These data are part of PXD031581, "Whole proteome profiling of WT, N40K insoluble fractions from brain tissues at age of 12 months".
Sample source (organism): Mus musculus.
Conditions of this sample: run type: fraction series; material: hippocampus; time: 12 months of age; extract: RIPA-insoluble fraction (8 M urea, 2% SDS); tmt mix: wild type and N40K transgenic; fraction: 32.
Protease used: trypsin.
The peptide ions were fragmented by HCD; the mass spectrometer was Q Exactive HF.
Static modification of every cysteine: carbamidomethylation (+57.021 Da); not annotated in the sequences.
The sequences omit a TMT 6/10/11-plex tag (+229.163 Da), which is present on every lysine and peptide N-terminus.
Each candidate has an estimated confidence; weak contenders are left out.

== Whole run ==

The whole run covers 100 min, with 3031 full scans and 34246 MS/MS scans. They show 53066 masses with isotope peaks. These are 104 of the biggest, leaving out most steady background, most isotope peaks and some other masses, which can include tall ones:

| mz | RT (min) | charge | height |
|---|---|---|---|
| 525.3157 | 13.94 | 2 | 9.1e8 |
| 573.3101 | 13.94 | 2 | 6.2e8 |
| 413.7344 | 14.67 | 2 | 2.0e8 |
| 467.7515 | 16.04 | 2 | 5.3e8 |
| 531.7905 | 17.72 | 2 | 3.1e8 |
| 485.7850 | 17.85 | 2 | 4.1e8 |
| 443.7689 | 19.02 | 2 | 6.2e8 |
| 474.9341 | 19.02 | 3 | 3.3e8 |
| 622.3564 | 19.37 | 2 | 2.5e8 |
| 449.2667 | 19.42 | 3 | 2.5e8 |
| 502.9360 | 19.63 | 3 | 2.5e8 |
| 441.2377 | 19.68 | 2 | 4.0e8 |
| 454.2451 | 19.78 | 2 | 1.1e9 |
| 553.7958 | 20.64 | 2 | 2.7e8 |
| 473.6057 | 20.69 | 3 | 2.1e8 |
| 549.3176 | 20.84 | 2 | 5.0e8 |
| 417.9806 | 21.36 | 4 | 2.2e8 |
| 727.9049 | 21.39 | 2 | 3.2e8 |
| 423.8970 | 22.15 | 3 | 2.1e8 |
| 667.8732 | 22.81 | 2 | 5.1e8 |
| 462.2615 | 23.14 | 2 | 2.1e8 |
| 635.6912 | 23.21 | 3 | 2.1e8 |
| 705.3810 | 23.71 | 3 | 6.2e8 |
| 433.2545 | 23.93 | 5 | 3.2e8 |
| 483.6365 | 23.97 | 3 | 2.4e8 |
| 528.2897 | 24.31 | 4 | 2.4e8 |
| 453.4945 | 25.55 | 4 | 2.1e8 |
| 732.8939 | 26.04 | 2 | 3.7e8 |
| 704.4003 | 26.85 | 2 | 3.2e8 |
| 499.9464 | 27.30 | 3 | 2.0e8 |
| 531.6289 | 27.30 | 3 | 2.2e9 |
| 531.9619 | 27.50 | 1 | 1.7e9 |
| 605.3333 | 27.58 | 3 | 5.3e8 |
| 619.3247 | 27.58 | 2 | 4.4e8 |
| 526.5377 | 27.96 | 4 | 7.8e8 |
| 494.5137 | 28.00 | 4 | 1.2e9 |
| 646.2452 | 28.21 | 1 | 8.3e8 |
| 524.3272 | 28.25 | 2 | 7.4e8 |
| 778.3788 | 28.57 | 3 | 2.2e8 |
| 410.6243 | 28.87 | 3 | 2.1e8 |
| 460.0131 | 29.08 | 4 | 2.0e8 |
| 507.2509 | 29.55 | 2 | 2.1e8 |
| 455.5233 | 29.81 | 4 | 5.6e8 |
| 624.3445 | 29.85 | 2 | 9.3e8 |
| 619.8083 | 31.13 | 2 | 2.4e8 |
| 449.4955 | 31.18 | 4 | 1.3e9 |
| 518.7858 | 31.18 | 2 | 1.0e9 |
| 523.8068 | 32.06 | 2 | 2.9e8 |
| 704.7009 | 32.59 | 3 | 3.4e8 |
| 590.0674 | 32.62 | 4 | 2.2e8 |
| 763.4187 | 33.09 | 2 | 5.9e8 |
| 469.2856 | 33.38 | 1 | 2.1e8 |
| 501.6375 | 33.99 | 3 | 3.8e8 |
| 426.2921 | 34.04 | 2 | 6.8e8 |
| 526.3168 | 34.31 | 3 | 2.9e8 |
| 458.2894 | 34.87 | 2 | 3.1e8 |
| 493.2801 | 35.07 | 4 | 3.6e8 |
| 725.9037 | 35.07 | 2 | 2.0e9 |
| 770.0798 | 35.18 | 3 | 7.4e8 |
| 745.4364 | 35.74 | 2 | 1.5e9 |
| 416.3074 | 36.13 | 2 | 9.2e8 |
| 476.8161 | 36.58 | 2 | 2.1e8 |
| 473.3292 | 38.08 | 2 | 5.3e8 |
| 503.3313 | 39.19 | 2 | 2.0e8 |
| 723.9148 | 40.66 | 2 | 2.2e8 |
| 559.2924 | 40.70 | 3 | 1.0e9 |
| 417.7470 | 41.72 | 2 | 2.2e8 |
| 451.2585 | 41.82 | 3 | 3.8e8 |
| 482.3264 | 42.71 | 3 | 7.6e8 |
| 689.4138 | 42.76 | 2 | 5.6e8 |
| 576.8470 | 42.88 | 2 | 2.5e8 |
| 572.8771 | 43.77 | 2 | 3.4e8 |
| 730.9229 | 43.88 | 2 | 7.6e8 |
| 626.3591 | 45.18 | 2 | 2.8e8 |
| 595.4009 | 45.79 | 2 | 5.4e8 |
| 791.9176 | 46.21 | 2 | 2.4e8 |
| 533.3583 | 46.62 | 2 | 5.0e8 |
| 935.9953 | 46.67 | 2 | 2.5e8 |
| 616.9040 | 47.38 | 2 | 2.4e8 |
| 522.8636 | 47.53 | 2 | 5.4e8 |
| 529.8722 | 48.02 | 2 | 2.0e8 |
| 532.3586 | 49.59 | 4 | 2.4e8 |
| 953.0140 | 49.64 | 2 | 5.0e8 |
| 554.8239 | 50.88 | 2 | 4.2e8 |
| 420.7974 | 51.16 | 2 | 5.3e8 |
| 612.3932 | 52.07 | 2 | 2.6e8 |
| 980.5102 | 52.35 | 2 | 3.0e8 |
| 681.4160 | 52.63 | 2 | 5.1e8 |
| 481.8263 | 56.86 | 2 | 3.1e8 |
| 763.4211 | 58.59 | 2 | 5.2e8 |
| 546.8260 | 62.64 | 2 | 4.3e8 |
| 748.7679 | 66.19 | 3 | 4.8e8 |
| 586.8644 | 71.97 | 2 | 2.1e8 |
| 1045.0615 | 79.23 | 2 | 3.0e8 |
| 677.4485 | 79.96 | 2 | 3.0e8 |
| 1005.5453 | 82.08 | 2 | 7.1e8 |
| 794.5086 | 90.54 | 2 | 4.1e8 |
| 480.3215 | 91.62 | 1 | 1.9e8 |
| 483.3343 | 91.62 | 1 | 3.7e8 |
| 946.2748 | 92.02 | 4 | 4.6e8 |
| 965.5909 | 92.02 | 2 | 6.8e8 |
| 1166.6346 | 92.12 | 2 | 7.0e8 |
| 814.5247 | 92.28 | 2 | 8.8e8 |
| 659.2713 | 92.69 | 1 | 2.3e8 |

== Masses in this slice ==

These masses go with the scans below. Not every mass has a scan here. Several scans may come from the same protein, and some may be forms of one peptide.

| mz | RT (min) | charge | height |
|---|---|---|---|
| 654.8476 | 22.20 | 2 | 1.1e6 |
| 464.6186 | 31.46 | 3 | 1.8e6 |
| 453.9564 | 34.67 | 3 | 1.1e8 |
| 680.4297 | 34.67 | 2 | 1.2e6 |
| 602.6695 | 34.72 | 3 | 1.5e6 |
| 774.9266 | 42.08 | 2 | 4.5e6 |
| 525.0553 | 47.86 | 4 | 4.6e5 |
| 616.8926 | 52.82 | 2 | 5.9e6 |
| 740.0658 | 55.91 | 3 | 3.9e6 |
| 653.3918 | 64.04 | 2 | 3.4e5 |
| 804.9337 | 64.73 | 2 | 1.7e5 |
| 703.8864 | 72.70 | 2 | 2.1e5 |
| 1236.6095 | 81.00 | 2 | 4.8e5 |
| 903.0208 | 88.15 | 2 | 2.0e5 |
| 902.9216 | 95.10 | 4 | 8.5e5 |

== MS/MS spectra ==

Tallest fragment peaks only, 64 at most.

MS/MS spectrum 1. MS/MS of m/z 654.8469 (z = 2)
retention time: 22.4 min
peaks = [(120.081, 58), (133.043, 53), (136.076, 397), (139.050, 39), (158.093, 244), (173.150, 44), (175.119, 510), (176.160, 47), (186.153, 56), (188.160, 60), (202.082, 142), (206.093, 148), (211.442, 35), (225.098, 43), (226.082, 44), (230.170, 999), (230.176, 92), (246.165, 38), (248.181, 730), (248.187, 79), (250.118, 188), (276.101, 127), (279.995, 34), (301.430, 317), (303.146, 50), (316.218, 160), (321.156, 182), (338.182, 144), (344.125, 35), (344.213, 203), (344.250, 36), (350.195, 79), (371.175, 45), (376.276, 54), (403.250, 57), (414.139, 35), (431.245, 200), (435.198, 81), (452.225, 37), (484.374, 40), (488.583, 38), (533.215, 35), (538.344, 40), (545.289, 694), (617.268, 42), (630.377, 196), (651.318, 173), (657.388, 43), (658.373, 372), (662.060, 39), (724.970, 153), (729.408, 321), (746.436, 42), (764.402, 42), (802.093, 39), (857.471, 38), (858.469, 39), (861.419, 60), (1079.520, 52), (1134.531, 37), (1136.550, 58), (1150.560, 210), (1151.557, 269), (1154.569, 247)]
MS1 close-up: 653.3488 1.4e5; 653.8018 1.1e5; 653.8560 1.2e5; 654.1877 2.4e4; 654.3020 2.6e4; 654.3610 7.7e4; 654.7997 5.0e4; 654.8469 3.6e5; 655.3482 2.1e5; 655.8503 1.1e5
Fragment ions: y1+ +R 175.12 | y2+ +Y 338.18 | y3+ +N 452.23 | y5+ +AQ 651.32 | y6+ +I 764.40 | b1+ +N 344.21 | b2+ +S 431.25 | b3+ +N 545.29 | b4+ +I 658.37 | b5+ +A 729.41 | b6+ +Q 857.47 | y1-NH3+ 158.09 | y2-NH3+ 321.16 | y3-NH3+ 435.20 | y7-NH3+ 861.42 | a1+ 316.22 | a2+ 403.25 | a4+ 630.38 | SN internal 202.08 | imm(Y) 136.08 | intact tag 230.17 | b6+ iso1 858.47
Hits:
1. NSNIAQNYR [very strong, 99%]
Source protein: Protein MTSS 2 (Mtss2, Q6P9S0)

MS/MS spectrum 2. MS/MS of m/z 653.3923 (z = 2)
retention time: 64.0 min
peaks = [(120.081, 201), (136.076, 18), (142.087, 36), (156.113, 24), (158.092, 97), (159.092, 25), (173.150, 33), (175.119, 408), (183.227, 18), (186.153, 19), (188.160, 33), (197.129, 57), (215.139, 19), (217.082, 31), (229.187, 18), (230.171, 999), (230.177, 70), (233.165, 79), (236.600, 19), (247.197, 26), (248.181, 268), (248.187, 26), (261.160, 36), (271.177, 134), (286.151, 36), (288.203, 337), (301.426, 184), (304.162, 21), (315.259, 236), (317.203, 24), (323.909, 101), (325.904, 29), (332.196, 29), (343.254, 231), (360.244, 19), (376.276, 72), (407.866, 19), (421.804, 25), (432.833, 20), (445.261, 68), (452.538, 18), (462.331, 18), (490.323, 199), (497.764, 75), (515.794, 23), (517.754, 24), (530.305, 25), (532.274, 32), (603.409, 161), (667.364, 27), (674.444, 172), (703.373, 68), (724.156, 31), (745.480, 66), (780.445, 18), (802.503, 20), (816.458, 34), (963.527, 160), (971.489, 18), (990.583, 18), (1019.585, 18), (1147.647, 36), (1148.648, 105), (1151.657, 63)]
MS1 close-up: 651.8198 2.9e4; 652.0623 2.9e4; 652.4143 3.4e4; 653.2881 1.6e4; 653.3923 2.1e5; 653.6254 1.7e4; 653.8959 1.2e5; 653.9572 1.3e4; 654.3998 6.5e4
Fragment ions: y1+ +R 175.12 | y2+ +I 288.20 | y7+ 703.37 | y8+ +I 816.46 | y9+ +F 963.53 | b1+ +I 343.25 | b2+ +F 490.32 | b3+ +I 603.41 | b4+ +A 674.44 | b5+ +A 745.48 | b6+ +G 802.50 | y1-NH3+ 158.09 | y2-NH3+ 271.18 | a1+ 315.26 | a2+ 462.33 | SE internal 217.08 | FI-CO internal 233.17 | FI internal 261.16 | FIA internal 332.20 | imm(F) 120.08 | intact tag 230.17
Hits:
1. IFIAAGSEIR [very strong, 99%]
Source protein: BBSome complex member BBS7 (Bbs7, Q8K2G4)

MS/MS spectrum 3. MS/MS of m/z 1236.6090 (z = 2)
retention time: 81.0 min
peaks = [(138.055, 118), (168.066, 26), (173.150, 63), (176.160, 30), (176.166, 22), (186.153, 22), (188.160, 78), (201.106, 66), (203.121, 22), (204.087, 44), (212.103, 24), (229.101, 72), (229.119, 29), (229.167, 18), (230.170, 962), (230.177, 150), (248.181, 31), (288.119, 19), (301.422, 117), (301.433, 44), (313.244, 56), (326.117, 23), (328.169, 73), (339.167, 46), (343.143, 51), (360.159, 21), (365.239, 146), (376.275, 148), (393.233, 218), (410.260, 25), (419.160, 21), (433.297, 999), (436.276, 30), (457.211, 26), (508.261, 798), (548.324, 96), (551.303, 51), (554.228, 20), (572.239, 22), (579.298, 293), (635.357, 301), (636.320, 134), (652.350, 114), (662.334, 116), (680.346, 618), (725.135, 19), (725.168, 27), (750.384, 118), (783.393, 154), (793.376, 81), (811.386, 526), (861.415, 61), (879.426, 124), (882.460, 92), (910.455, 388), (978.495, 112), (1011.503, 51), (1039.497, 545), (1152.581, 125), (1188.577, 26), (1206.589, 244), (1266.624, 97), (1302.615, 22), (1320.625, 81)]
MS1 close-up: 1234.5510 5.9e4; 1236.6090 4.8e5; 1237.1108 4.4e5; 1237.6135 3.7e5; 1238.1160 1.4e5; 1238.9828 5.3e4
Fragment ions: y1+ +K 376.28 | y2+ +G 433.30 | y3+ +D 548.32 | y4+ +S 635.36 | y5+ +D 750.38 | y6+ +E 879.43 | y7+ +V 978.50 | y9+ +PM 1206.59 | y10+ +N 1320.63 | b1+ +Y 393.23 | b2+ +D 508.26 | b3+ +A 579.30 | b4+ +T 680.35 | b5+ +M 811.39 | b6+ +V 910.46 | b7+ +E 1039.50 | b8+ +I 1152.58 | b9+ +N 1266.62 | y6-H2O+ 861.42 | y9-H2O+ 1188.58 | y10-H2O+ 1302.62 | b4-H2O+ 662.33 | b5-H2O+ 793.38 | a1+ 365.24 | a3+ 551.30 | a4+ 652.35 | a5+ 783.39 | a6+ 882.46 | a7+ 1011.50 | PM-CO internal 201.11 | NP internal 212.10 | PM internal 229.10 | VE internal 229.12 | DAT internal 288.12 | PMV internal 328.17 | NPM internal 343.14 | MVE internal 360.16 | DATM internal 419.16 | PMVE internal 457.21 | PMVED internal 572.24 | intact tag 230.17
Hits:
1. YDATMVEINPMVEDSDGK [very strong, 99%]
Source protein: Succinate--CoA ligase [ADP-forming] subunit beta, mitochondrial (Sucla2, Q9Z2I9)

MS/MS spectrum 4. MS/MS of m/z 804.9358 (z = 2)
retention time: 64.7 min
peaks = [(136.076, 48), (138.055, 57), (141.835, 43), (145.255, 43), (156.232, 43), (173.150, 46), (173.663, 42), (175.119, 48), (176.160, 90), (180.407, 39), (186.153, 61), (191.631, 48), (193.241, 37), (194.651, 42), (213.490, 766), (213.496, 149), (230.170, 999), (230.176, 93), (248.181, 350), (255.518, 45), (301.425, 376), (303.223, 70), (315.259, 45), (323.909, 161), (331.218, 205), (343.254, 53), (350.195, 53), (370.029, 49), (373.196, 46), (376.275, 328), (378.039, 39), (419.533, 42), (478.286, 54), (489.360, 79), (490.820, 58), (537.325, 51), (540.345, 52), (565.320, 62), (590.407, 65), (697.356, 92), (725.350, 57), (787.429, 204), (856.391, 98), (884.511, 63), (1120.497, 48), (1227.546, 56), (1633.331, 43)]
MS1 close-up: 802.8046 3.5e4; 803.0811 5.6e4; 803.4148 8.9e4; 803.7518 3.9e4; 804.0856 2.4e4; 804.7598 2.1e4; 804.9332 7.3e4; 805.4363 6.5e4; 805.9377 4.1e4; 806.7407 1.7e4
Fragment ions: y1+ +K 376.28 | y2+ +L 489.36 | y3+ +T 590.41 | y5+ +MY 884.51 | b1+ +T 331.22 | b2+ +F 478.29 | b3+ +S 565.32 | b4+ +C 725.35 | b5+ +M 856.39 | b7+ +YT 1120.50 | a1+ 303.22 | a3+ 537.33 | a4+ 697.36 | imm(Y) 136.08 | intact tag 230.17
Hits:
1. TFSCMYTLK [very strong, 99%]
Source protein: Zinc finger and BTB domain-containing protein 18 (Zbtb18, Q9WUK6)

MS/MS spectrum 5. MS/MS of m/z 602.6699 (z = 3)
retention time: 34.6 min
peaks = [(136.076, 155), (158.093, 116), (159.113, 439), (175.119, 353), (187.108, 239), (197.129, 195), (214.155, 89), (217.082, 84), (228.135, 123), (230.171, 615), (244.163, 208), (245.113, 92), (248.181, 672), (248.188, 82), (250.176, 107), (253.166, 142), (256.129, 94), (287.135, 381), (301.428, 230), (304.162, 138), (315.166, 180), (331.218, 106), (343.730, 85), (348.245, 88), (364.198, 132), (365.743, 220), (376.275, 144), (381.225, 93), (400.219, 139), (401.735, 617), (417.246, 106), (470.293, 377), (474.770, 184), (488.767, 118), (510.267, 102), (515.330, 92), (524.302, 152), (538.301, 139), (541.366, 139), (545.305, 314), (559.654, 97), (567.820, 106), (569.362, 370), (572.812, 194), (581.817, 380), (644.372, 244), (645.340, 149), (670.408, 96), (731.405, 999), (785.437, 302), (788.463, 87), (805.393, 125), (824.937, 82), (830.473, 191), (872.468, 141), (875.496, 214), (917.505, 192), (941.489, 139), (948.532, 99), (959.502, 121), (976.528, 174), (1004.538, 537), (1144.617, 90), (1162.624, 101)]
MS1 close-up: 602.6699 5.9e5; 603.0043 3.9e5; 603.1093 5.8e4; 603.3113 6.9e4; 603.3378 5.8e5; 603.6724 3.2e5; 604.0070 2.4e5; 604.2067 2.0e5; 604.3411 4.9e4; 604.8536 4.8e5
Fragment ions: y2+ +RE 304.16 | y3+ +L 417.25 | y4+ +Q 545.31 | y5+ +V 644.37 | y6+ +S 731.41 | y7+ +V 830.47 | y8+ +S 917.51 | y9+ +S 1004.54 | b1+ +T 331.22 | b2++ +R 244.16 | b5++ +VTD 401.74 | b7+ +SS 976.53 | b7++ 488.77 | b8++ +V 538.30 | b9+ +S 1162.62 | b9++ 581.82 | y2-NH3+ 287.14 | y3-NH3+ 400.22 | b2-NH3+ 470.29 | b3-NH3+ 569.36 | b4-NH3+ 670.41 | b5-NH3+ 785.44 | b6-NH3+ 872.47 | b7-NH3+ 959.50 | b9-H2O+ 1144.62 | b9-H2O++ 572.81 | a7+ 948.53 | SV-CO internal 159.11 | SV internal 187.11 | TD internal 217.08 | VQ internal 228.14 | SVQ internal 315.17 | intact tag 230.17
Hits:
1. TRVTDSSVSVQLRE [very strong, 99%]
Source protein: F-box only protein 50 (Nccrp1, G3X9C2)

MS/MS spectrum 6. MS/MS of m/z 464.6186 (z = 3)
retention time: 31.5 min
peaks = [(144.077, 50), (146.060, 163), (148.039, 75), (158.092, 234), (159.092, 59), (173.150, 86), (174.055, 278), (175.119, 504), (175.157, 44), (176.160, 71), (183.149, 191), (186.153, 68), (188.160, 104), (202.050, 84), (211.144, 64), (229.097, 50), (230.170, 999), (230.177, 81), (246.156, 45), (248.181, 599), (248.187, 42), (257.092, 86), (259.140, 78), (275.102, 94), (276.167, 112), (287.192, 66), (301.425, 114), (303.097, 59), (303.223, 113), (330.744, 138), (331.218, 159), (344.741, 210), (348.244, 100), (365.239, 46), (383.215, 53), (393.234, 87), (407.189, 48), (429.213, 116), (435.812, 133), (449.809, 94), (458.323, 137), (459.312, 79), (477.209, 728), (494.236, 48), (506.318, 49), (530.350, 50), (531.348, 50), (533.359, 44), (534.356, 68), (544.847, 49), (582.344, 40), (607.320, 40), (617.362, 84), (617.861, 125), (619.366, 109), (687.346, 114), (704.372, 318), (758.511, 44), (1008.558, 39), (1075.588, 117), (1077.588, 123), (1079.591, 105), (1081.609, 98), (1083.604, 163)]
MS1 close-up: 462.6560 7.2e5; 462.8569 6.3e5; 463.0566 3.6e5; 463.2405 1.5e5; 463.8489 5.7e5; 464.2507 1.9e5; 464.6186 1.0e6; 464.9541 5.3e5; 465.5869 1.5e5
Fragment ions: y1+ +R 175.12 | y2+ +T 276.17 | y3+ +W[Dioxidation] 494.24 | y4+ +I 607.32 | y5+ +P 704.37 | b1+ +T 331.22 | b2++ +K 344.74 | b4++ +PI 449.81 | y1-NH3+ 158.09 | y2-NH3+ 259.14 | y3-NH3+ 477.21 | y5-NH3+ 687.35 | a1+ 303.22 | PIW[Dioxidation] internal 429.21 | imm(W) 159.09 | intact tag 230.17
Hits:
1. TKPIW[Dioxidation]TR [strong, 90%]
Source protein: Heat shock protein HSP 90-beta (Hsp90ab1, P11499) (or a close relative)

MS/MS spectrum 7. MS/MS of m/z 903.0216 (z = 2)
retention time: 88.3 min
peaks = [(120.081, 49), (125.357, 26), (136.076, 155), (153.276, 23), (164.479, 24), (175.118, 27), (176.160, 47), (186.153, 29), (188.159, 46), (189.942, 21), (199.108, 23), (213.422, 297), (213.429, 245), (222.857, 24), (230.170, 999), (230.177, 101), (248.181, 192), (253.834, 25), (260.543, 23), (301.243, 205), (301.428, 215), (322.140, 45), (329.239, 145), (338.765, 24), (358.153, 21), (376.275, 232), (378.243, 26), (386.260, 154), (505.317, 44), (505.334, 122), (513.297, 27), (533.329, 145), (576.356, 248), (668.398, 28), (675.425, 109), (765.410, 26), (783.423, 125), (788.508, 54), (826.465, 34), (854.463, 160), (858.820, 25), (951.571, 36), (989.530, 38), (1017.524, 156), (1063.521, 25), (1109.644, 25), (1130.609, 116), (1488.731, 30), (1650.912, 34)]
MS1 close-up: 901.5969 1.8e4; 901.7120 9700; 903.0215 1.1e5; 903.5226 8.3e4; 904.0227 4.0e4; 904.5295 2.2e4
Fragment ions: y1+ +K 376.28 | y2+ +E 505.32 | y3+ +A 576.36 | y4+ +V 675.43 | y5+ +L 788.51 | y6+ +Y 951.57 | y8+ +SA 1109.64 | b1+ +V 329.24 | b2+ +G 386.26 | b3+ +F 533.33 | b5+ +YS 783.42 | b6+ +A 854.46 | b7+ +Y 1017.52 | b8+ +L 1130.61 | b5-H2O+ 765.41 | a1+ 301.24 | a3+ 505.33 | a6+ 826.47 | a7+ 989.53 | YSA internal 322.14 | imm(F) 120.08 | imm(Y) 136.08 | intact tag 230.17
Hits:
1. VGFYSAYLVAEK [very strong, 99%]
Source protein: Heat shock protein HSP 90-beta (Hsp90ab1, P11499) (or a close relative)

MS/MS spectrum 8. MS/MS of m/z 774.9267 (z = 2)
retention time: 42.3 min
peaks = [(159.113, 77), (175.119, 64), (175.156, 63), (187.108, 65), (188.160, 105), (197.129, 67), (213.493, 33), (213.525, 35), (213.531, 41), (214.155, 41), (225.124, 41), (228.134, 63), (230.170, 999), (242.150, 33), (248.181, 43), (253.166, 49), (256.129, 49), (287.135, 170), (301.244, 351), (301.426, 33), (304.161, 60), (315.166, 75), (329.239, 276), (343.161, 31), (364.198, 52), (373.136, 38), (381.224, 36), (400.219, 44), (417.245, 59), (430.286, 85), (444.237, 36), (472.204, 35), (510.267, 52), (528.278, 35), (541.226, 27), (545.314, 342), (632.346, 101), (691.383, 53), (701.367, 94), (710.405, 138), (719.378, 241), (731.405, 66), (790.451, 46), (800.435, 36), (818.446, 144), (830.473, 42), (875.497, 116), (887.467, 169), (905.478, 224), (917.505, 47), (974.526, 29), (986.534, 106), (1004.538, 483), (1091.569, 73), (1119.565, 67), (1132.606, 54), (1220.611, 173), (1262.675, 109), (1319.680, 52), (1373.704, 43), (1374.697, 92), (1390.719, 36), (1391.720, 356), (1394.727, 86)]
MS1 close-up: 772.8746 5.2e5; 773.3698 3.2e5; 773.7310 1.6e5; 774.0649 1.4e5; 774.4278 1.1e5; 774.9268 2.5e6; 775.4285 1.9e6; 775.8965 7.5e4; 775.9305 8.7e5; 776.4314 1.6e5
Relative to scan 5, this peptide measures about 257.15 Da lighter. Recurring here: that scan's y2+, y3+, y6+, y7+ and y8+. Shifted by that mass: that scan's b7+ to 719.38 (b5+ here), b9+ to 905.48 (b7+ here).
Fragment ions: y2+ +RE 304.16 | y3+ +L 417.25 | y6+ +SVQ 731.41 | y7+ +V 830.47 | y8+ +S 917.51 | y10+ +DS 1119.57 | y11+ +T 1220.61 | b1+ +V 329.24 | b2+ +T 430.29 | b3+ +D 545.31 | b4+ +S 632.35 | b5+ +S 719.38 | b6+ +V 818.45 | b7+ +S 905.48 | b8+ +V 1004.54 | b9+ +Q 1132.61 | y2-NH3+ 287.14 | y3-NH3+ 400.22 | y4-NH3+ 528.28 | b5-H2O+ 701.37 | b6-H2O+ 800.44 | b7-H2O+ 887.47 | b8-H2O+ 986.53 | a1+ 301.24 | a5+ 691.38 | a6+ 790.45 | SV-CO internal 159.11 | SV internal 187.11 | QL-CO internal 214.16 | VQ internal 228.13 | QL internal 242.15 | SVQ internal 315.17 | intact tag 230.17
Hits:
1. VTDSSVSVQLRE [very strong, 99%]
Source protein: F-box only protein 50 (Nccrp1, G3X9C2)

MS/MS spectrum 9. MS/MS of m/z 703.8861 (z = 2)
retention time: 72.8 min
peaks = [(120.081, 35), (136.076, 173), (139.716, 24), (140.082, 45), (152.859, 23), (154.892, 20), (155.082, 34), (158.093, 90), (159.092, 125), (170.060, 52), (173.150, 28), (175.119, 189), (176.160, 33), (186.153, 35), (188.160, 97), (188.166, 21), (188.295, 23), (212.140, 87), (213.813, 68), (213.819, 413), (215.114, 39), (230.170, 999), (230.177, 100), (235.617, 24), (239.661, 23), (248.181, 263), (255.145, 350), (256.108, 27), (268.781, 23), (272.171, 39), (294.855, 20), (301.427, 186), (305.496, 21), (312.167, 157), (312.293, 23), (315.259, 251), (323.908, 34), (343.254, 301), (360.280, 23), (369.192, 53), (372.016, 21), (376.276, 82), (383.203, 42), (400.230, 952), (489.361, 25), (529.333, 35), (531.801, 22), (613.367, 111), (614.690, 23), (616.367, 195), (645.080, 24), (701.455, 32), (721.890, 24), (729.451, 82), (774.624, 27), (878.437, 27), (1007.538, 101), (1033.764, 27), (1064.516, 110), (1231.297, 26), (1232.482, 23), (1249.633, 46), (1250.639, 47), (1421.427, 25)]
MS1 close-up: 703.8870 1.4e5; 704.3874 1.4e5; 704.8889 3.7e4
Fragment ions: y1+ +R 175.12 | y2+ +P 272.17 | y4+ +AG 400.23 | y8+ 878.44 | y9+ +W 1064.52 | b1+ +I 343.25 | b2+ +W 529.33 | b3+ +S 616.37 | b4+ +L 729.45 | b6+ +YD 1007.54 | y1-NH3+ 158.09 | y2-NH3+ 255.15 | y3-NH3+ 312.17 | y4-NH3+ 383.20 | a1+ 315.26 | a4+ 701.46 | GP internal 155.08 | imm(Y) 136.08 | imm(W) 159.09 | intact tag 230.17
Hits:
1. IWSLYDAGPR [very strong, 99%]
Source protein: Maspardin (Spg21, Q9CQC8)

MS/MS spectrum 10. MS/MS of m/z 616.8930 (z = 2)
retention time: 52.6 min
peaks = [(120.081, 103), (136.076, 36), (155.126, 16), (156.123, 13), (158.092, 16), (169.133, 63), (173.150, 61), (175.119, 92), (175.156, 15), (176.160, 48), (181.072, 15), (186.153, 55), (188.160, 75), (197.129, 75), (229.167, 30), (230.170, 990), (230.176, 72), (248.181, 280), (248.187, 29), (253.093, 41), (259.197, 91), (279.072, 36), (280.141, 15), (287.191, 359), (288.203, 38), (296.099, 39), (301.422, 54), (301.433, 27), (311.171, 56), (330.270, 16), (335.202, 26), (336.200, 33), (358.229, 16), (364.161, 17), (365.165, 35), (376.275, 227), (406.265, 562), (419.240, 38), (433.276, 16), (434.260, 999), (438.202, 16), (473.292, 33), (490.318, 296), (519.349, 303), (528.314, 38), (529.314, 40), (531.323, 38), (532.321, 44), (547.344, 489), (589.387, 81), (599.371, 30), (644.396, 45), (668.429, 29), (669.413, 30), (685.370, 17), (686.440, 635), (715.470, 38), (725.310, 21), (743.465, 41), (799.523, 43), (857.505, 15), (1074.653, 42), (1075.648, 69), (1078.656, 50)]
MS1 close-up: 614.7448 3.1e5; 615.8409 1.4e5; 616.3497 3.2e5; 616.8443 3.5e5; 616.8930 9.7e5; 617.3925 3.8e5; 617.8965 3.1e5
Fragment ions: y1+ +K 376.28 | y2+ +N 490.32 | y3+ +V 589.39 | y4+ +P 686.44 | y5+ +I 799.52 | b1+ +G 287.19 | b2+ +F 434.26 | b3+ +I 547.34 | b4+ +P 644.40 | b5+ +V 743.47 | b6+ +N 857.51 | y2-NH3+ 473.29 | y4-H2O+ 668.43 | y4-NH3+ 669.41 | a1+ 259.20 | a2+ 406.27 | a3+ 519.35 | a5+ 715.47 | PV-CO internal 169.13 | PV internal 197.13 | PVN internal 311.17 | imm(F) 120.08 | intact tag 230.17
Hits:
1. GFIPVNK [very strong, 99%]
Source protein: Apoptosis-inducing factor 3 (Aifm3, Q3TY86)

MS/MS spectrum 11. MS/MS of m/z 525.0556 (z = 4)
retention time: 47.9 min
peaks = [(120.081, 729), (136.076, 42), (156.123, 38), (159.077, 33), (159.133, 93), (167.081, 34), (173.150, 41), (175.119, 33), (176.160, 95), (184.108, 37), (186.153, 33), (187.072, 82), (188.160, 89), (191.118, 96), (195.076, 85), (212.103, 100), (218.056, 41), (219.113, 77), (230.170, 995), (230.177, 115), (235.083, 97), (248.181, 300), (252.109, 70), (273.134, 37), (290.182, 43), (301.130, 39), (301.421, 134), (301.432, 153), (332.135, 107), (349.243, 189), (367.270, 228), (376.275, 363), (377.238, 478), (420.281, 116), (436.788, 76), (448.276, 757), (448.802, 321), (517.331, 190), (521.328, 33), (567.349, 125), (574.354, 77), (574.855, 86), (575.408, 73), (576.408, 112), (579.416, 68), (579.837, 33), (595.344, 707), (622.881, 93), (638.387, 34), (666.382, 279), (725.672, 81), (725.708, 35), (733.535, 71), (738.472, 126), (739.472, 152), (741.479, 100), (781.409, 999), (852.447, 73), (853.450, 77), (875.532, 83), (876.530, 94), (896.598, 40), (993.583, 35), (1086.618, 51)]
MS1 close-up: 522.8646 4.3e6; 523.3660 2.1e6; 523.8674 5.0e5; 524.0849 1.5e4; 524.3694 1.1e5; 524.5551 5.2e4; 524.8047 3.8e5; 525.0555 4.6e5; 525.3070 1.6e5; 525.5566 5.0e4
Fragment ions: y1+ +K 376.28 | y2+ +K 733.54 | y2++ 367.27 | y3+ +Y 896.60 | y3++ 448.80 | y4++ +H 517.33 | y5++ +N 574.35 | y6++ +P 622.88 | b1+ +F 377.24 | b2+ +A 448.28 | b3+ +F 595.34 | b4+ +A 666.38 | b5+ +D 781.41 | b6+ +A 852.45 | a1+ 349.24 | a2+ 420.28 | a3+ 567.35 | a4+ 638.39 | AD-CO internal 159.08 | PN-CO internal 184.11 | AD internal 187.07 | AF-CO internal 191.12 | PN internal 212.10 | AF internal 219.11 | NH internal 252.11 | HY-CO internal 273.13 | HY internal 301.13 | YK internal 521.33 | imm(F) 120.08 | imm(Y) 136.08 | intact tag 230.17 | y5++ iso1 574.86 | b6+ iso1 853.45
Hits:
1. FAFADAPNHYKK picked at isotope +1 [very strong, 99%]
Source protein: TBC1 domain family member 22A (Tbc1d22a, Q8R5A6)

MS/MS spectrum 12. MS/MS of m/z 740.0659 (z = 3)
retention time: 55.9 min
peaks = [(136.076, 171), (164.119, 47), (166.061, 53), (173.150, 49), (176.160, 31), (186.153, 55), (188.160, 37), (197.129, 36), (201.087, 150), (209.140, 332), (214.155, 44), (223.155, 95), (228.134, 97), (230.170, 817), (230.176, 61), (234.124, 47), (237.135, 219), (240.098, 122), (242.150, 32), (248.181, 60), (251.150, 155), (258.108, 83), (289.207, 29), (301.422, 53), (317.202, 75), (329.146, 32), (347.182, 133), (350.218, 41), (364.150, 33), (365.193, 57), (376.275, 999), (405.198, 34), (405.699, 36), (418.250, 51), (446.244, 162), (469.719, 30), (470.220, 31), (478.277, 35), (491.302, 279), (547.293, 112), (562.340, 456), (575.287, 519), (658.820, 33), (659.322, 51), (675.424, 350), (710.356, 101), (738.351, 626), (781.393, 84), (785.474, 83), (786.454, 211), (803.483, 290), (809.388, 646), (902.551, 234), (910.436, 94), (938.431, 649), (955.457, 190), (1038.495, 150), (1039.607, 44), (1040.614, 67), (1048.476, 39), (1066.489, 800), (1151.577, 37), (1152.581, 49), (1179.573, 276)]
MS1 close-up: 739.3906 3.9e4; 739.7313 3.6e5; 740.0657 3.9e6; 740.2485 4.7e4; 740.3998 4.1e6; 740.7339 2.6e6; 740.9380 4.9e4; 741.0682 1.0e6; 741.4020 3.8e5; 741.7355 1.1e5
Fragment ions: y1+ +K 376.28 | y2+ +D 491.30 | y3+ +A 562.34 | y4+ +L 675.42 | y5+ +Q 803.48 | y6+ +V 902.55 | y7+ +H 1039.61 | b1+ +S 317.20 | b2+ +E 446.24 | b3+ +E 575.29 | b4+ +Y 738.35 | b5+ +A 809.39 | b6+ +E 938.43 | b7+ +Q 1066.49 | b8+ +L 1179.57 | b9++ +H 658.82 | y5-H2O+ 785.47 | y5-NH3+ 786.45 | b7-H2O+ 1048.48 | a1+ 289.21 | a2+ 418.25 | a3+ 547.29 | a4+ 710.36 | a5+ 781.39 | a6+ 910.44 | a7+ 1038.50 | a8+ 1151.58 | AE internal 201.09 | HV-CO internal 209.14 | QL-CO internal 214.16 | LH-CO internal 223.16 | VQ internal 228.13 | HV internal 237.14 | EQ-H2O internal 240.10 | QL internal 242.15 | LH internal 251.15 | EQ internal 258.11 | AEQ internal 329.15 | LHV internal 350.22 | EYA internal 364.15 | HVQ internal 365.19 | QLHV internal 478.28 | imm(Y) 136.08 | intact tag 230.17 | b9++ iso1 659.32 | a8+ iso1 1152.58
Hits:
1. SEEYAEQLHVQLADK [very strong, 99%]
Source protein: Outer dense fiber protein 2 (Odf2, A3KGV1)

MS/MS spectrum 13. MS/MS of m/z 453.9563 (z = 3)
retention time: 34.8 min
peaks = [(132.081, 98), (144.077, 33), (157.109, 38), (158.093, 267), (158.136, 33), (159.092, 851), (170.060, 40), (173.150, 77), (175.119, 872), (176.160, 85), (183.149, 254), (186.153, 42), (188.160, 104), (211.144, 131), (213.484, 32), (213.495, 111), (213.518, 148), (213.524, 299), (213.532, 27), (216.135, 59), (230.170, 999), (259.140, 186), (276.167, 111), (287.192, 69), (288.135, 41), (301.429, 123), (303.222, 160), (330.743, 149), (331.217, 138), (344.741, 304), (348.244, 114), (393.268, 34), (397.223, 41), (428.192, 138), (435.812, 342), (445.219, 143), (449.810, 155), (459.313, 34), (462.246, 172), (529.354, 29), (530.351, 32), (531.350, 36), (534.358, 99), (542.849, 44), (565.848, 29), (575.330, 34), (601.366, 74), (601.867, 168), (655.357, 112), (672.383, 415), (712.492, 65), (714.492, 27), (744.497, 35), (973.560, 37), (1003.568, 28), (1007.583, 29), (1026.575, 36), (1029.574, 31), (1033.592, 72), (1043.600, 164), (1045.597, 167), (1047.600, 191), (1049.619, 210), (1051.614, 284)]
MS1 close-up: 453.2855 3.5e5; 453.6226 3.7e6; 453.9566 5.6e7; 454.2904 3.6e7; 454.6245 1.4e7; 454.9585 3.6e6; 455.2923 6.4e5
Against scan 6, the neutral mass is about 31.99 Da lighter. The peaks in common include scan 6's b1+, b2++, b4++, y1+ and y2+. Moved by the same mass: scan 6's y3+ to 462.25, y4+ to 575.33, y5+ to 672.38.
Fragment ions: y1+ +R 175.12 | y2+ +T 276.17 | y3+ +W 462.25 | y4+ +I 575.33 | y5+ +P 672.38 | b1+ +T 331.22 | b2++ +K 344.74 | b3++ +P 393.27 | b4++ +I 449.81 | b5++ +W 542.85 | y1-H2O+ 157.11 | y1-NH3+ 158.09 | y2-NH3+ 259.14 | y3-NH3+ 445.22 | y5-NH3+ 655.36 | a1+ 303.22 | PI-CO internal 183.15 | PI internal 211.14 | WT internal 288.14 | PIW internal 397.22 | imm(W) 159.09 | intact tag 230.17
Hits:
1. TKPIWTR [very strong, 99%]
Source protein: Heat shock protein HSP 90-beta (Hsp90ab1, P11499) (or a close relative)

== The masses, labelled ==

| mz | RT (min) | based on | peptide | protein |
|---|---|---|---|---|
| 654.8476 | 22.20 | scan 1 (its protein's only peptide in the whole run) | NSNIAQNYR | Mtss2 (rests on one peptide) |
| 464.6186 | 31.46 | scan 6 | TKPIW[Dioxidation]TR | Hsp90ab1 (or a close relative) |
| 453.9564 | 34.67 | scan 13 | TKPIWTR | Hsp90ab1 (or a close relative) |
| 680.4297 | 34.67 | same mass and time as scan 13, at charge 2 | TKPIWTR | Hsp90ab1 (or a close relative) |
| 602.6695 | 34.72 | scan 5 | TRVTDSSVSVQLRE | Nccrp1 |
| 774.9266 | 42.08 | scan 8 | VTDSSVSVQLRE | Nccrp1 |
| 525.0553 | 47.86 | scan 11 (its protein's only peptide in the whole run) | FAFADAPNHYKK picked at isotope +1 | Tbc1d22a (rests on one peptide) |
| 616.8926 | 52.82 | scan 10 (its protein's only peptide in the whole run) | GFIPVNK | Aifm3 (rests on one peptide) |
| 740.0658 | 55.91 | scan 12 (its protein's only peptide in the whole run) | SEEYAEQLHVQLADK | Odf2 (rests on one peptide) |
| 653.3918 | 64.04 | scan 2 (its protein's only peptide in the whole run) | IFIAAGSEIR | Bbs7 (rests on one peptide) |
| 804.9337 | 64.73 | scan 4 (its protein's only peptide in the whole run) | TFSCMYTLK | Zbtb18 (rests on one peptide) |
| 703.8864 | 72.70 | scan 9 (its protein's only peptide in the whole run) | IWSLYDAGPR | Spg21 (rests on one peptide) |
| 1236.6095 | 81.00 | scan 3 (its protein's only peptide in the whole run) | YDATMVEINPMVEDSDGK | Sucla2 (rests on one peptide) |
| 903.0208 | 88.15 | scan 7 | VGFYSAYLVAEK | Hsp90ab1 (or a close relative) |
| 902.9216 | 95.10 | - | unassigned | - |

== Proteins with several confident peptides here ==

- Scans 5 and 8: 2 peptides of F-box only protein 50 (Nccrp1, G3X9C2). These scans cover residues 253-266 of its 266 residues.
- Scans 6, 7 and 13: 2 peptides of Heat shock protein HSP 90-beta (Hsp90ab1, P11499). These scans cover residues 131-142 and 285-291 of its 724 residues. Each could also come from a close relative.